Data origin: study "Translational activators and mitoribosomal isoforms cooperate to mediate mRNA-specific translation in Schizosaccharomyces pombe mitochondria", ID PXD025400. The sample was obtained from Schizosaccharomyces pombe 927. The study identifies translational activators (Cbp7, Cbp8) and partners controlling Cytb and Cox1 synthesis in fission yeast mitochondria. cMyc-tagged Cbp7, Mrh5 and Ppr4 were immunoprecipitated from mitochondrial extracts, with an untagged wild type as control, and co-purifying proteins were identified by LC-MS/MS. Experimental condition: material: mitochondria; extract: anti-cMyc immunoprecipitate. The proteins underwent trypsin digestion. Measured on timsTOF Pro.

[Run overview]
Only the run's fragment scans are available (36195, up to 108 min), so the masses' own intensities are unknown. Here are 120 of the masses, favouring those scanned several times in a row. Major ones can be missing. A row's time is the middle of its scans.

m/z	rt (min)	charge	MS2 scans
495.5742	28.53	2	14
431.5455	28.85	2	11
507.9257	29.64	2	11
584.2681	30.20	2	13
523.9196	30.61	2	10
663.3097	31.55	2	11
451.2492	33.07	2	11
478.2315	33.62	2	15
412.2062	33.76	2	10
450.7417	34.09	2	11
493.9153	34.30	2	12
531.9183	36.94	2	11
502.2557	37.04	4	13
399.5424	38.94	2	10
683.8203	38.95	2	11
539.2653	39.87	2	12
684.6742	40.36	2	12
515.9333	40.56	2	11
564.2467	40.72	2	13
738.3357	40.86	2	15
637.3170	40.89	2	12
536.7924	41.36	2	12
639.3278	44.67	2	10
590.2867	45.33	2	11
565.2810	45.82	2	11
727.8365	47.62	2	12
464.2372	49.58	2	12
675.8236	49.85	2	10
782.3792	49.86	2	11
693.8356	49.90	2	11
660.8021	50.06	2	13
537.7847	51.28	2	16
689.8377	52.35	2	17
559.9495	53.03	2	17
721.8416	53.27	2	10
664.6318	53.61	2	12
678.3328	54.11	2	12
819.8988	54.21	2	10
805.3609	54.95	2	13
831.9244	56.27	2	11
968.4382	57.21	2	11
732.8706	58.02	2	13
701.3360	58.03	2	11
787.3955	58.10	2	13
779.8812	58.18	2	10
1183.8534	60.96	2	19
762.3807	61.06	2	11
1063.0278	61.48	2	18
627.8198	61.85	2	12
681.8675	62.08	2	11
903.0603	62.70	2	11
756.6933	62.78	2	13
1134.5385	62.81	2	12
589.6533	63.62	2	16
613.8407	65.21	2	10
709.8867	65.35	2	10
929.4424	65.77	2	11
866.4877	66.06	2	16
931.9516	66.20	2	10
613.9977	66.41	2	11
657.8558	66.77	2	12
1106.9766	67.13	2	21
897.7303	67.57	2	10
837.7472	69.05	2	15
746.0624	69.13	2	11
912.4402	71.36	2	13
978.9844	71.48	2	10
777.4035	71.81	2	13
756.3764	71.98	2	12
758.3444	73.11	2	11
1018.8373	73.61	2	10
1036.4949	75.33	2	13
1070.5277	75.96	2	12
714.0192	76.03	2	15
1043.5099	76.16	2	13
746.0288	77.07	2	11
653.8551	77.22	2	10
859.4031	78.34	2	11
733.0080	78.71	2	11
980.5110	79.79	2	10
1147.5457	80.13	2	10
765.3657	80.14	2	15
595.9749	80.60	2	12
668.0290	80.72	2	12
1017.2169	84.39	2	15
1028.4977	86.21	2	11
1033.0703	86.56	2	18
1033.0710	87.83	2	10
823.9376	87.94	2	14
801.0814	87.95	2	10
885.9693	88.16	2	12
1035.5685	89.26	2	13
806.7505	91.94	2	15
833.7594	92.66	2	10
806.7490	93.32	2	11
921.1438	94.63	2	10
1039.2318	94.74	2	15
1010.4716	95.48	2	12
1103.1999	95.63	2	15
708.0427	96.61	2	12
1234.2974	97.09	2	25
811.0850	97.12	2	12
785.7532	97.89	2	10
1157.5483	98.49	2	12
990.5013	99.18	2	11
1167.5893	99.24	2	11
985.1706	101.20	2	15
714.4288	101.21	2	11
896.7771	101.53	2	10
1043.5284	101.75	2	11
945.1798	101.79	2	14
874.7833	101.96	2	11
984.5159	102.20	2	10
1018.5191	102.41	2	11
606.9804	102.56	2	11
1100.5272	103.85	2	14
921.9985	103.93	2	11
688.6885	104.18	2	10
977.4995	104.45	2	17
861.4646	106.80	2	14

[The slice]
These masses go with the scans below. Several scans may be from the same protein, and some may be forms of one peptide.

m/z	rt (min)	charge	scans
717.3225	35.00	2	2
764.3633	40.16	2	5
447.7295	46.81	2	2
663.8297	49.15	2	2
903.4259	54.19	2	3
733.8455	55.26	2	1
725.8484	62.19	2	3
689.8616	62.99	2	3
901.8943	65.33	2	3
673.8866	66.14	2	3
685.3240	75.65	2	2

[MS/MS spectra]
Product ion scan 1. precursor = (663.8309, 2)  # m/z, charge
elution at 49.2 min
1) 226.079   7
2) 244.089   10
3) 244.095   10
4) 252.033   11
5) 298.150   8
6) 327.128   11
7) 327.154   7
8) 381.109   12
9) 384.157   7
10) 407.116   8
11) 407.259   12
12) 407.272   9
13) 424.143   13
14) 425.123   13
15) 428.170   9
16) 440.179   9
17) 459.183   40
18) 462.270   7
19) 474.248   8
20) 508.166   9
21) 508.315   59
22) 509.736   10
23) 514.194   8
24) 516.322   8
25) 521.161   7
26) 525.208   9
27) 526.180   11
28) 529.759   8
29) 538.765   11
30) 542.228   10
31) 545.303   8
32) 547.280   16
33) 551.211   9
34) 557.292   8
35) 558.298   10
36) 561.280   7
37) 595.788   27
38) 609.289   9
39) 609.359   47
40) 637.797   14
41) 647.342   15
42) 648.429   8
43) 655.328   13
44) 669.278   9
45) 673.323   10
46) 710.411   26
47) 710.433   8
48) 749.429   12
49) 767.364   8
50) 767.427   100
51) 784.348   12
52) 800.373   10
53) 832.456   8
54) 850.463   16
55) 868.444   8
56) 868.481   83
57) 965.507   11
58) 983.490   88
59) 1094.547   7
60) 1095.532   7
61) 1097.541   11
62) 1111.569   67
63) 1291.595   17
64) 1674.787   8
Explained peaks: {"767.43": "y7", "983.49": "y9", "868.48": "y8", "1111.57": "y10", "508.32": "y4", "609.36": "y5", "459.18": "b4", "710.41": "y6", "850.46": "y8-H2O", "547.28": "y10-H2O++", "655.33": "prec-NH3++", "749.43": "y7-H2O", "407.26": "y3", "965.51": "y9-H2O", "327.13": "b3-NH3", "542.23": "b5-H2O", "1094.55": "y10-NH3"}
Leading candidate: TNQDTGTTTLFK
P(correct): 0.99
Source protein: Protein pbn1 (pbn1, O94472)

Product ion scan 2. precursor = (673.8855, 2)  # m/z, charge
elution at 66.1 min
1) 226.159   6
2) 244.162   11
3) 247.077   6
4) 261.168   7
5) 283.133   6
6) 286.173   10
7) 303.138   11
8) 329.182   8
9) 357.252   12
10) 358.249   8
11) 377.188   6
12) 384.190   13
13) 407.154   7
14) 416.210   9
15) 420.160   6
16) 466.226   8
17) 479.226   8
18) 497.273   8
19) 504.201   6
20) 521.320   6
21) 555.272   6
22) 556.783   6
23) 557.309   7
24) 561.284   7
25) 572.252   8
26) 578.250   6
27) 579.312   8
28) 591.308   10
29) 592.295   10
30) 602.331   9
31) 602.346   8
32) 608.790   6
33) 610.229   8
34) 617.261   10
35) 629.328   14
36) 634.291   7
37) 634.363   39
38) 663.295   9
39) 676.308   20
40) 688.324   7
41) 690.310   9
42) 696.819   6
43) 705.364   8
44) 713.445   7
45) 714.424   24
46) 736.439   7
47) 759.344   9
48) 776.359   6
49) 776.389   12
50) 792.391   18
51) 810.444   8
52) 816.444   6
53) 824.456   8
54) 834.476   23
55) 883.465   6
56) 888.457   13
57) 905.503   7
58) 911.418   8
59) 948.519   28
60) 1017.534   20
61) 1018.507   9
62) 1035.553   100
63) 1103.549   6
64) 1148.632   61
Explained peaks: {"1035.55": "y9", "1148.63": "y10", "634.36": "y5", "948.52": "y8", "834.48": "y7", "1017.53": "y9-H2O", "357.25": "y3", "810.44": "b8-NH3"}
Leading candidate: VVISNTVNYLPK
P(correct): 0.99
Source protein: Protein pbn1 (pbn1, O94472)

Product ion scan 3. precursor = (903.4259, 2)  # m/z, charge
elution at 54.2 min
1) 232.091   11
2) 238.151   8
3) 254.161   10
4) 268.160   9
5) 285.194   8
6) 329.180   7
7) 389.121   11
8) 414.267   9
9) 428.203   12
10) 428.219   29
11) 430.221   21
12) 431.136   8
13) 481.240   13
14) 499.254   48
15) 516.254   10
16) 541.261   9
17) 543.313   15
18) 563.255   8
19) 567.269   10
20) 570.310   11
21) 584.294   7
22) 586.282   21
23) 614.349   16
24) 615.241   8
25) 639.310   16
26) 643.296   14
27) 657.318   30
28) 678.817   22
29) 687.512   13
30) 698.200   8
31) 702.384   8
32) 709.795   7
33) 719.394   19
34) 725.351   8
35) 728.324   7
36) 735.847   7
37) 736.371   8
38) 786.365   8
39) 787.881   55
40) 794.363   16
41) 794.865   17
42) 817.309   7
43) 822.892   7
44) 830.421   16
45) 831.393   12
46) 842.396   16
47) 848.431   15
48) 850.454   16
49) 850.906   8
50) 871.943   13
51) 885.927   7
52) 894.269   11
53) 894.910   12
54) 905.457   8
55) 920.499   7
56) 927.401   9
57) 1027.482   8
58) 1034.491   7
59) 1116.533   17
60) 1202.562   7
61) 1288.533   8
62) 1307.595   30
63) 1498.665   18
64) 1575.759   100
Explained peaks: {"787.88": "y16++", "499.25": "b6", "657.32": "b8", "1307.60": "y13", "428.22": "b5", "586.28": "b7", "719.39": "y7", "1498.67": "b16-H2O", "794.87": "b17++ M+1", "794.36": "b17++", "830.42": "y8-H2O", "842.40": "b18-NH3++", "639.31": "b8-H2O", "848.43": "y8", "481.24": "b6-H2O", "831.39": "y17++", "894.91": "prec-NH3++", "232.09": "b3", "414.27": "int. KTAL", "541.26": "int. PVASAD", "850.91": "b18++", "822.89": "y17-NH3++", "1034.49": "y10", "329.18": "int. AEK", "1202.56": "y12-H2O"}
Leading candidate: SGSPVASADDAEAEKTALS
P(correct): 0.99
Source protein: Protein sey1 (sey1, Q9UTE0)

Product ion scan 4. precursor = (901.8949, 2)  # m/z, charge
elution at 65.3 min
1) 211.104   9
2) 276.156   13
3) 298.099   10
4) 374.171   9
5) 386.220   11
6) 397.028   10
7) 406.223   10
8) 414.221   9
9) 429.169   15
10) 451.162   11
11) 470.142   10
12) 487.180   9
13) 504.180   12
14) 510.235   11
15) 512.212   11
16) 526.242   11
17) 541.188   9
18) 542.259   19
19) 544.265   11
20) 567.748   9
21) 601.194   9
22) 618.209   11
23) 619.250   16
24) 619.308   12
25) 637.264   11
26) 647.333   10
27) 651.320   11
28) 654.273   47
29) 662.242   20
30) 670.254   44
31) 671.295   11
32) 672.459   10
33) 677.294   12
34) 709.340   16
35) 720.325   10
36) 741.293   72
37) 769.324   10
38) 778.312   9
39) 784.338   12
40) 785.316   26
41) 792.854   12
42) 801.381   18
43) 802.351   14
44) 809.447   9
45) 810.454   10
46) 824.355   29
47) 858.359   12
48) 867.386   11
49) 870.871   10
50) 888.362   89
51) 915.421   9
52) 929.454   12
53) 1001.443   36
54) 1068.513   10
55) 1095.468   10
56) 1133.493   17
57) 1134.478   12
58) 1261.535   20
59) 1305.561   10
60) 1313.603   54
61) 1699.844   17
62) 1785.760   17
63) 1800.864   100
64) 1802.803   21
Explained peaks: {"888.36": "y7", "741.29": "y6", "654.27": "b6-NH3", "670.25": "y5", "1001.44": "y8", "785.32": "b7-NH3", "1261.54": "y10", "542.26": "b5", "802.35": "b7", "276.16": "y2", "504.18": "int. NEEM", "784.34": "b7-H2O", "677.29": "y6-CH4SO", "671.30": "b6", "915.42": "b8", "487.18": "int. NNEE"}
Leading candidate: ALNNEEMIFAC[Carbamidomethyl]M[Oxidation]SEK
P(correct): 0.99
Source protein: Protein pbn1 (pbn1, O94472)

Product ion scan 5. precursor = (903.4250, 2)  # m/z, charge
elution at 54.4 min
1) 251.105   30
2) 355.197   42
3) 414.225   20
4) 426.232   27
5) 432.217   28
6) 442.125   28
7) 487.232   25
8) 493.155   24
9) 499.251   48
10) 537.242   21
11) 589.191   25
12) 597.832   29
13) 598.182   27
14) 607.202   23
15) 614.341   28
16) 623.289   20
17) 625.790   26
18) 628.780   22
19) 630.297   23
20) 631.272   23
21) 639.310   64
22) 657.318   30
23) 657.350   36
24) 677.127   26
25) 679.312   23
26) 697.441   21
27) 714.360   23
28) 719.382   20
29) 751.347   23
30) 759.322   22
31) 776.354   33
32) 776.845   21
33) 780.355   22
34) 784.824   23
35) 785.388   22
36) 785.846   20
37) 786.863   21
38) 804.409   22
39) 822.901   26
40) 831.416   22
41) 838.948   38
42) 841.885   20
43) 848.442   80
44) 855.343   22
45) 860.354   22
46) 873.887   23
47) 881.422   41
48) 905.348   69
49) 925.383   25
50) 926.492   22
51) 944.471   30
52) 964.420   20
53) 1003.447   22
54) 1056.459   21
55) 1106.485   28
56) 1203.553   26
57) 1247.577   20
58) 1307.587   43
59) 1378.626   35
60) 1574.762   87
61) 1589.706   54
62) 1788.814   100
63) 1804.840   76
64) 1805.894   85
Same precursor as scan 3 and at about the same time. The peaks in common include that scan's b6, b8, y7, y8 and y13.
Explained peaks: {"1574.76": "y16", "848.44": "y8", "639.31": "b8-H2O", "499.25": "b6", "1307.59": "y13", "355.20": "int. SPVA", "1378.63": "y14", "657.32": "b8", "426.23": "int. PVASA", "1203.55": "y12-NH3", "831.42": "y8-NH3", "719.38": "y7", "785.85": "b17-NH3++", "841.89": "b18-H2O++"}
Leading candidate: SGSPVASADDAEAEKTALS
P(correct): 0.90
Source protein: Protein sey1 (sey1, Q9UTE0)

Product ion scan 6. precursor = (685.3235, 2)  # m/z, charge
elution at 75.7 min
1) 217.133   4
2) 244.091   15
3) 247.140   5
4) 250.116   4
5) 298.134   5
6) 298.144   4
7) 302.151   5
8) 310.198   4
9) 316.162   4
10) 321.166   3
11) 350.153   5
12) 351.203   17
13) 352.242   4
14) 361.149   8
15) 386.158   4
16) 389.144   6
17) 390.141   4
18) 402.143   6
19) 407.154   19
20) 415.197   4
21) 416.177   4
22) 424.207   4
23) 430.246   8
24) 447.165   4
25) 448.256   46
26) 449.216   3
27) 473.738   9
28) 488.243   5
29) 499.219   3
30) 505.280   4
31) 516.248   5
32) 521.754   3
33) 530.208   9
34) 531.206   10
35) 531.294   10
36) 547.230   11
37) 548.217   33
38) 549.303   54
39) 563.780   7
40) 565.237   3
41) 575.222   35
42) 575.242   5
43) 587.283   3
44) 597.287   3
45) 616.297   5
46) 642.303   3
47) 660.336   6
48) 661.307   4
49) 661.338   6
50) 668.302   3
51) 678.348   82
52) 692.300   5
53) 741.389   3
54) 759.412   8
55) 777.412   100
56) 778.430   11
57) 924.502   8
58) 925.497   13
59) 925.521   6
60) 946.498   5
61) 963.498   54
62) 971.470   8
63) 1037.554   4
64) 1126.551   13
Explained peaks: {"777.41": "y7", "678.35": "y6", "963.50": "y8", "549.30": "y5", "448.26": "y4", "575.22": "b4-H2O", "407.15": "b3", "351.20": "y3", "244.09": "b2", "1126.55": "y9", "531.29": "y5-H2O", "473.74": "y8-NH3++", "759.41": "y7-H2O", "430.25": "y4-H2O", "563.78": "y9++", "389.14": "b3-H2O", "660.34": "y6-H2O", "302.15": "int. PFG", "692.30": "b5", "516.25": "int. WVET", "415.20": "int. WVE", "661.31": "y6-NH3", "449.22": "int. YWV"}
Leading candidate: ENYWVETPFGK
P(correct): 0.99
Source protein: Protein pbn1 (pbn1, O94472)

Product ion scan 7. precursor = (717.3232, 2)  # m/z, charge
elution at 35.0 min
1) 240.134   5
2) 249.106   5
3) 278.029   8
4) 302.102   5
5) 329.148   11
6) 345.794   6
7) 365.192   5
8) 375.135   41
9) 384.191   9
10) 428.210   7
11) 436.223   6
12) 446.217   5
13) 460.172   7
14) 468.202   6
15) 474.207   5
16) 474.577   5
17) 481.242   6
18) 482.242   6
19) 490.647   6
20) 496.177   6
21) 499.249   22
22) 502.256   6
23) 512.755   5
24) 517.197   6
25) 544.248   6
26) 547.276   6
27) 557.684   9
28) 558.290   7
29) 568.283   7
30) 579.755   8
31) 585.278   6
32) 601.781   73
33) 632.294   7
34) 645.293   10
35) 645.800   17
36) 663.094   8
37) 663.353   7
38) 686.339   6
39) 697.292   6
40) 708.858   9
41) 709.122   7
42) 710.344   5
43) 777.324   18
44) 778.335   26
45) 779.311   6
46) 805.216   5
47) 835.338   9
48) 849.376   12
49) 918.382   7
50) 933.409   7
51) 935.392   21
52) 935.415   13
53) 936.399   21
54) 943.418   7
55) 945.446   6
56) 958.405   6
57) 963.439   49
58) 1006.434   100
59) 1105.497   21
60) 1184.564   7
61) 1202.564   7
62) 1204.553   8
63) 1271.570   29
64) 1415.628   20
Against scan 5, this peptide measures about 372.20 Da lighter. The peaks in common include scan 5's b6. Shifted by that mass: that scan's y13 to 935.39 (y9 here), y14 to 1006.43 (y10 here), y16 to 1202.56 (y12 here).
Explained peaks: {"1006.43": "y10", "601.78": "y12++", "1271.57": "y13-H2O", "499.25": "b6", "936.40": "y9 M+1", "1105.50": "y11", "935.39": "y9", "777.32": "y7", "329.15": "b4", "645.29": "y13++", "428.21": "b5", "918.38": "y9-NH3", "1202.56": "y12", "568.28": "b7-H2O", "1184.56": "y12-H2O", "468.20": "y9++", "544.25": "y11-H2O++", "481.24": "b6-H2O", "958.41": "b11", "547.28": "y5"}
Leading candidate: SGSPVASADDAEAEK
P(correct): 0.99
Source protein: Protein sey1 (sey1, Q9UTE0)

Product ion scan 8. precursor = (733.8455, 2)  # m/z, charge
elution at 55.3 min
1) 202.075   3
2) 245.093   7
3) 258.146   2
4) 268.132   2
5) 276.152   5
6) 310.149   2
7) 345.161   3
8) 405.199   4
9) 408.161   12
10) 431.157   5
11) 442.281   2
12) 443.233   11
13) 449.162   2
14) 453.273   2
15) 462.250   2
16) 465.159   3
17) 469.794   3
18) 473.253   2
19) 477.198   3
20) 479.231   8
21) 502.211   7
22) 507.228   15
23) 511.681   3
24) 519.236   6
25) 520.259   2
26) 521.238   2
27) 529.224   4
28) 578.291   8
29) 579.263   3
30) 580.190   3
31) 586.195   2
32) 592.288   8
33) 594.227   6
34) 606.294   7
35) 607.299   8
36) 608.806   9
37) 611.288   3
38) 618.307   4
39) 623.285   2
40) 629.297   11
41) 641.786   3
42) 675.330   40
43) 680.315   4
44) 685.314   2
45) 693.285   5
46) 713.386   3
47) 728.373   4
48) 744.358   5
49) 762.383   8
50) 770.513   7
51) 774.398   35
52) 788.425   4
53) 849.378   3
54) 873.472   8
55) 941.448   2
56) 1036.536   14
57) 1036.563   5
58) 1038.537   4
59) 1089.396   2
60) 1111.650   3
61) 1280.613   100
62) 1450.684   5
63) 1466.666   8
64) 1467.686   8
Explained peaks: {"1280.61": "y11", "675.33": "y6", "774.40": "y7", "507.23": "int. PM[Oxidation]YV", "1036.54": "y9", "408.16": "int. PM[Oxidation]Y", "592.29": "y10++", "873.47": "y8", "606.29": "int. PM[Oxidation]YVV", "502.21": "y4-NH3", "245.09": "int. PM[Oxidation]", "594.23": "b5", "519.24": "y4", "693.29": "b6", "276.15": "y2", "431.16": "b4", "618.31": "y5", "405.20": "y3", "849.38": "b8", "258.15": "y2-H2O"}
Leading candidate: DAPM[Oxidation]YVVGVNEEK
P(correct): 0.99
Source protein: Glyceraldehyde-3-phosphate dehydrogenase 1 (tdh1, P78958)

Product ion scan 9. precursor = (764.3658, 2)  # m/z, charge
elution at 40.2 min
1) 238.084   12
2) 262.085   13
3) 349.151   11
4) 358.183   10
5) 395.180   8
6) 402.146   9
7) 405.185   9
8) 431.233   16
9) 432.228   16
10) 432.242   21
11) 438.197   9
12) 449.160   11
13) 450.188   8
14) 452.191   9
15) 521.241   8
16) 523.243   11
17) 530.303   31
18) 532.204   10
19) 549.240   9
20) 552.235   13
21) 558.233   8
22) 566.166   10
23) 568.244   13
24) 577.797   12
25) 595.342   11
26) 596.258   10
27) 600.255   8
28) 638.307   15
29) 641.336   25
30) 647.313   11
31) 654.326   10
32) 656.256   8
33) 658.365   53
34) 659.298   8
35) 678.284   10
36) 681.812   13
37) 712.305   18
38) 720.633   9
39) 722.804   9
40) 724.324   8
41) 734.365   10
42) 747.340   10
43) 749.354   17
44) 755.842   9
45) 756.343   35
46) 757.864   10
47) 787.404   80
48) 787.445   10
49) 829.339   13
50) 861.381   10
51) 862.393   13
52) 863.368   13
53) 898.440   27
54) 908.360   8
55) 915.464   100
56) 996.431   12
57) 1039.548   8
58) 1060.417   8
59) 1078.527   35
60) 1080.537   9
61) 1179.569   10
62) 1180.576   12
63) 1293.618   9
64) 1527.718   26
Explained peaks: {"915.46": "y7", "787.40": "y6", "658.37": "y5", "1078.53": "y8", "530.30": "y4", "898.44": "y7-NH3", "1527.72": "prec", "641.34": "y5-NH3", "431.23": "y3", "638.31": "y10-H2O++", "1180.58": "y9 M+1", "647.31": "y10++", "349.15": "b3", "1179.57": "y9", "755.84": "prec-NH3++", "1293.62": "y10"}
Leading candidate: FSNTYQEQVQQR
P(correct): 0.99
Source protein: Protein sey1 (sey1, Q9UTE0)

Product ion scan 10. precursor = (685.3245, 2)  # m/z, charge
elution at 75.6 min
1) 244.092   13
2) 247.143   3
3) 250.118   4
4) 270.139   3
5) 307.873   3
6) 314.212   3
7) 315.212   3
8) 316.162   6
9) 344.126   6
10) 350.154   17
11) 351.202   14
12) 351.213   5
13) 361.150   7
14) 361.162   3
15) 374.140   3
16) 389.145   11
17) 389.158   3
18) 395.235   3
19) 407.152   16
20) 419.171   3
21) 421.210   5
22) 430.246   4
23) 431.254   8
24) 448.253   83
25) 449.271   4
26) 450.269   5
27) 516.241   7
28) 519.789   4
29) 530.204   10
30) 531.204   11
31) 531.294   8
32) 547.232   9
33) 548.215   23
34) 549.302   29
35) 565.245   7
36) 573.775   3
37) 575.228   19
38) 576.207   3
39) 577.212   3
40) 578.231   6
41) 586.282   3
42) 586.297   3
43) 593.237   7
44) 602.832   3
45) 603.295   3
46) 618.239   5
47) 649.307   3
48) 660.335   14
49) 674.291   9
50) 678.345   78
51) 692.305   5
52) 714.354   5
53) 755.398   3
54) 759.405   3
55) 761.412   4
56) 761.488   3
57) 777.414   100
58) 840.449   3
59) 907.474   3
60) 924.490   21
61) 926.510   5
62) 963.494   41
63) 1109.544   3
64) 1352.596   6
Same precursor as scan 6 and at about the same time. Shared peaks include scan 6's b3, b5, y3, y4, y5, y6, y7 and y8.
Explained peaks: {"777.41": "y7", "448.25": "y4", "678.35": "y6", "963.49": "y8", "549.30": "y5", "575.23": "b4-H2O", "407.15": "b3", "351.20": "y3", "660.34": "y6-H2O", "244.09": "b2", "389.15": "b3-H2O", "674.29": "b5-H2O", "531.29": "y5-H2O", "593.24": "b4", "692.31": "b5", "430.25": "y4-H2O", "1109.54": "y9-NH3", "759.41": "y7-H2O", "576.21": "b4-NH3"}
Leading candidate: ENYWVETPFGK
P(correct): 0.99
Source protein: Protein pbn1 (pbn1, O94472)

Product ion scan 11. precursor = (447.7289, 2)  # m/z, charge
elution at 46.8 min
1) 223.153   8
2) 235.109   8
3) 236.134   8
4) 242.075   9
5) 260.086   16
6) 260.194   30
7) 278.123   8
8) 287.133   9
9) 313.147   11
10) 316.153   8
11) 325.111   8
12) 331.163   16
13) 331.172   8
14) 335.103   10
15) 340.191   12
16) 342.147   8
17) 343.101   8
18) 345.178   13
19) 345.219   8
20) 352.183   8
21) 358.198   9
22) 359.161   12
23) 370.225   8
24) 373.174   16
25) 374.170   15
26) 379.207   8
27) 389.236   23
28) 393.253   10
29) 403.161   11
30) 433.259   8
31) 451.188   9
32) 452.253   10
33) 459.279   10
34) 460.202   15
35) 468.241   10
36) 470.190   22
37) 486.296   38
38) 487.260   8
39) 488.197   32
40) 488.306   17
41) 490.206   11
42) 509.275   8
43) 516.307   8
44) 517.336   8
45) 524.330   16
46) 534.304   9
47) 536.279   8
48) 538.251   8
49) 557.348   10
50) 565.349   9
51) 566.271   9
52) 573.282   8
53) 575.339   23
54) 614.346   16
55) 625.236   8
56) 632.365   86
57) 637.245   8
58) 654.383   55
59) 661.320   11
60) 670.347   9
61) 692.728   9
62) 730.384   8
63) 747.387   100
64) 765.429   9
Explained peaks: {"747.39": "y7", "632.37": "y6", "260.19": "y2", "575.34": "y5", "389.24": "y3", "488.31": "y4", "614.35": "y6-H2O", "260.09": "int. DGS", "242.08": "int. DGS-H2O", "235.11": "a2"}
Leading candidate: FDGSVEIK
P(correct): 0.99
Source protein: Glyceraldehyde-3-phosphate dehydrogenase 1 (tdh1, P78958)

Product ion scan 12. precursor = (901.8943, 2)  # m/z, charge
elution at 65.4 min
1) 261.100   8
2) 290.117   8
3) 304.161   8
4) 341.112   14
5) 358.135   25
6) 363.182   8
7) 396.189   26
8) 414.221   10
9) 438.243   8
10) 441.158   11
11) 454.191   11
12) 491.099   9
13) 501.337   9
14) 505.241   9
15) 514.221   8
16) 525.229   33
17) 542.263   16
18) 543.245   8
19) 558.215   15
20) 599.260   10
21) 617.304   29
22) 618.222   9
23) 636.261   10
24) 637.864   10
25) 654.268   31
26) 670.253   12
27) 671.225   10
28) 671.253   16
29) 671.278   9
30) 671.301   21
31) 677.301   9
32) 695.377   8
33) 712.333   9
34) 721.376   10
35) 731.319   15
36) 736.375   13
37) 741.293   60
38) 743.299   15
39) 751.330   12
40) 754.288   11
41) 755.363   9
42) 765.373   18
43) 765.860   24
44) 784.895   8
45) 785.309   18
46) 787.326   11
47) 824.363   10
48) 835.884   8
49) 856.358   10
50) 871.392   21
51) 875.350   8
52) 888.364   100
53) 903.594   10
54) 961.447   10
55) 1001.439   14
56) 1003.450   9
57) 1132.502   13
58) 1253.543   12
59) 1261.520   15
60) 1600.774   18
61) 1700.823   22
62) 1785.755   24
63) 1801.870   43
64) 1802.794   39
The same precursor as scan 4 and at about the same time. The peaks in common include scan 4's b5, b6, y5, y6, y7, y8 and y10.
Explained peaks: {"888.36": "y7", "741.29": "y6", "525.23": "b5-NH3", "654.27": "b6-NH3", "396.19": "b4-NH3", "358.14": "int. NNE", "671.30": "b6", "785.31": "b7-NH3", "542.26": "b5", "1261.52": "y10", "1001.44": "y8", "1132.50": "y9", "670.25": "y5", "824.36": "y7-CH4SO", "363.18": "y3"}
Leading candidate: ALNNEEMIFAC[Carbamidomethyl]M[Oxidation]SEK
P(correct): 0.99
Source protein: Protein pbn1 (pbn1, O94472)

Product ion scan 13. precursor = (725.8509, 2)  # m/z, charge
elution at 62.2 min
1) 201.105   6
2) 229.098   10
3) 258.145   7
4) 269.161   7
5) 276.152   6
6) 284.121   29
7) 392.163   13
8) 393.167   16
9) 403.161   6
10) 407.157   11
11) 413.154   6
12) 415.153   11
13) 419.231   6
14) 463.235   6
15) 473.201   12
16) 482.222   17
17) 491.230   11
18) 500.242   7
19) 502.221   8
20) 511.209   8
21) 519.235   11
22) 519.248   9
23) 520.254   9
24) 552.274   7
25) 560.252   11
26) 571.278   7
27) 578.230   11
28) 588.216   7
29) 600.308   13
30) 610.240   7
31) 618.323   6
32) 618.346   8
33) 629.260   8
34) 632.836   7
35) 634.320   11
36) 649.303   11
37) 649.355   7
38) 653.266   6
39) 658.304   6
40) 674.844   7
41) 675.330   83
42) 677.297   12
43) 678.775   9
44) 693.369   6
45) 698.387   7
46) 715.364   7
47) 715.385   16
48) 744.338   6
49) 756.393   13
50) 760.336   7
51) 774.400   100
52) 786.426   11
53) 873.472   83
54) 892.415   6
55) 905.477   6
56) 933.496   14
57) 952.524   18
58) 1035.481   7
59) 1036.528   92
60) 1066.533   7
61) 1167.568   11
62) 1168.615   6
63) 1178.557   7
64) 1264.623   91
Relative to scan 8, the neutral mass is about 15.99 Da lighter. Recurring here: that scan's y2, y4, y6, y7, y8 and y9. Shifted by that mass: scan 8's b5 to 578.23, b6 to 677.30, y11 to 1264.62.
Explained peaks: {"774.40": "y7", "1036.53": "y9", "1264.62": "y11", "873.47": "y8", "675.33": "y6", "284.12": "b3", "392.16": "int. PMY", "600.31": "y5-H2O", "756.39": "y7-H2O", "677.30": "b6", "491.23": "int. PMYV", "649.30": "a6", "578.23": "b5", "519.24": "y4", "1167.57": "y10", "229.10": "int. PM", "502.22": "y4-NH3", "258.15": "y2-H2O", "276.15": "y2", "658.30": "y6-NH3", "201.11": "int. PM-CO", "419.23": "int. YVVG"}
Leading candidate: DAPMYVVGVNEEK
P(correct): 0.99
Source protein: Glyceraldehyde-3-phosphate dehydrogenase 1 (tdh1, P78958)

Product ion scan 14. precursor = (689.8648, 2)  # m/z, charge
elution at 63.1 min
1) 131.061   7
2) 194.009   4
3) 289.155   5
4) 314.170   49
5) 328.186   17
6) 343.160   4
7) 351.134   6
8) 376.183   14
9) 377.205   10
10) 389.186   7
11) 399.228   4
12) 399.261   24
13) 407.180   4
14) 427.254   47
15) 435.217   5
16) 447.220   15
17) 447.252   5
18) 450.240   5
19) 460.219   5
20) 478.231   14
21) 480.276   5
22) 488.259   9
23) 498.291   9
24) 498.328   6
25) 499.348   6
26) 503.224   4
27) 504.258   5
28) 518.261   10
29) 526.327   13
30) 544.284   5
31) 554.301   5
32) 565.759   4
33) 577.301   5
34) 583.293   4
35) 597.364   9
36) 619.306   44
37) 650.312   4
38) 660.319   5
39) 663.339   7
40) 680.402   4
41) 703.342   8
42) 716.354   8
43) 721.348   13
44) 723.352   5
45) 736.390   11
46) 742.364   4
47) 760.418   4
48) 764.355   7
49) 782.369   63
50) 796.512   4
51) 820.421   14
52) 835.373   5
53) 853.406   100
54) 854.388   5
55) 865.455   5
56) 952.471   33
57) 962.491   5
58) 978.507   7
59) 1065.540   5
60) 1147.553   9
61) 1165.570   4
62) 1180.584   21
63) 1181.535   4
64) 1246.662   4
Explained peaks: {"853.41": "y8", "782.37": "y7", "314.17": "b3", "427.25": "b4", "619.31": "y6", "952.47": "y9", "399.26": "a4", "1180.58": "y11", "328.19": "int. VDL", "447.22": "y4", "376.18": "y3", "526.33": "b5", "518.26": "y5", "597.36": "b6", "764.36": "y7-H2O", "498.33": "a5", "1065.54": "y10", "760.42": "b7", "1246.66": "b12"}
Leading candidate: VVDLVAYTAAKDN
P(correct): 0.99
Source protein: Glyceraldehyde-3-phosphate dehydrogenase 1 (tdh1, P78958)

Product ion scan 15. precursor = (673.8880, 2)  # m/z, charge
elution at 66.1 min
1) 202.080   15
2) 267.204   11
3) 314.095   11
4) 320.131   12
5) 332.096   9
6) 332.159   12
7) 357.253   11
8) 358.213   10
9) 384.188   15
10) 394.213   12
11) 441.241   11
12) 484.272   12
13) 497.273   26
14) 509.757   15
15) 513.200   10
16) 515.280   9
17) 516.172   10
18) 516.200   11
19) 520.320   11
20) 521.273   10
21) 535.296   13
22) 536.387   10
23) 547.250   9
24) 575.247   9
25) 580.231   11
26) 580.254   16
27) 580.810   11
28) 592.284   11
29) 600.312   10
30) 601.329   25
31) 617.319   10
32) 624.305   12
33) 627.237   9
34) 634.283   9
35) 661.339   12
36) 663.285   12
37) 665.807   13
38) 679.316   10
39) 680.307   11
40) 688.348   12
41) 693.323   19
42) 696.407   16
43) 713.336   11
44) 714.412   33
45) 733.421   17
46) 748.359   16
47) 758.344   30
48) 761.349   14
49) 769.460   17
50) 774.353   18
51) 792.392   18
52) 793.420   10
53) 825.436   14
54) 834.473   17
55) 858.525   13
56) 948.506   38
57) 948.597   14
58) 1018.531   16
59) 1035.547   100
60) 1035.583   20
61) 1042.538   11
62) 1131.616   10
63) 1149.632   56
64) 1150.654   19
The same precursor as scan 2 and at about the same time. Shared peaks include that scan's y3, y7, y8 and y9.
Explained peaks: {"1035.55": "y9", "948.51": "y8", "834.47": "y7", "733.42": "y6", "1018.53": "y9-NH3", "509.76": "y9-NH3++", "520.32": "y4", "357.25": "y3", "1131.62": "y10-NH3", "617.32": "y5-NH3"}
Leading candidate: VVISNTVNYLPK
P(correct): 0.99
Source protein: Protein pbn1 (pbn1, O94472)

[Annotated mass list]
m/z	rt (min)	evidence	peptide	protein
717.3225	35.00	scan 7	SGSPVASADDAEAEK	sey1
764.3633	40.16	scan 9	FSNTYQEQVQQR	sey1
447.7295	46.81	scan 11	FDGSVEIK	tdh1
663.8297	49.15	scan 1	TNQDTGTTTLFK	pbn1
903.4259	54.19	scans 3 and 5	SGSPVASADDAEAEKTALS	sey1
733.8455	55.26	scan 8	DAPM[Oxidation]YVVGVNEEK	tdh1
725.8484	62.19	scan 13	DAPMYVVGVNEEK	tdh1
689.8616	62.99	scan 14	VVDLVAYTAAKDN	tdh1
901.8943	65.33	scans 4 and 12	ALNNEEMIFAC[Carbamidomethyl]M[Oxidation]SEK	pbn1
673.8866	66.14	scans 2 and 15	VVISNTVNYLPK	pbn1
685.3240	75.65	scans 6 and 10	ENYWVETPFGK	pbn1

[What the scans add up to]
- Scans 1, 2, 4, 6, 10, 12 and 15: 4 peptides of Protein pbn1 (pbn1, O94472). These scans cover residues 6-29, 63-73 and 95-109 of its 332 residues.
- Scans 3, 5, 7 and 9: 3 peptides of Protein sey1 (sey1, Q9UTE0). These scans cover residues 725-736 and 744-762 of its 762 residues.
- Scans 8, 11, 13 and 14: 3 peptides of Glyceraldehyde-3-phosphate dehydrogenase 1 (tdh1, P78958). These scans cover residues 56-63, 127-139 and 324-336 of its 336 residues.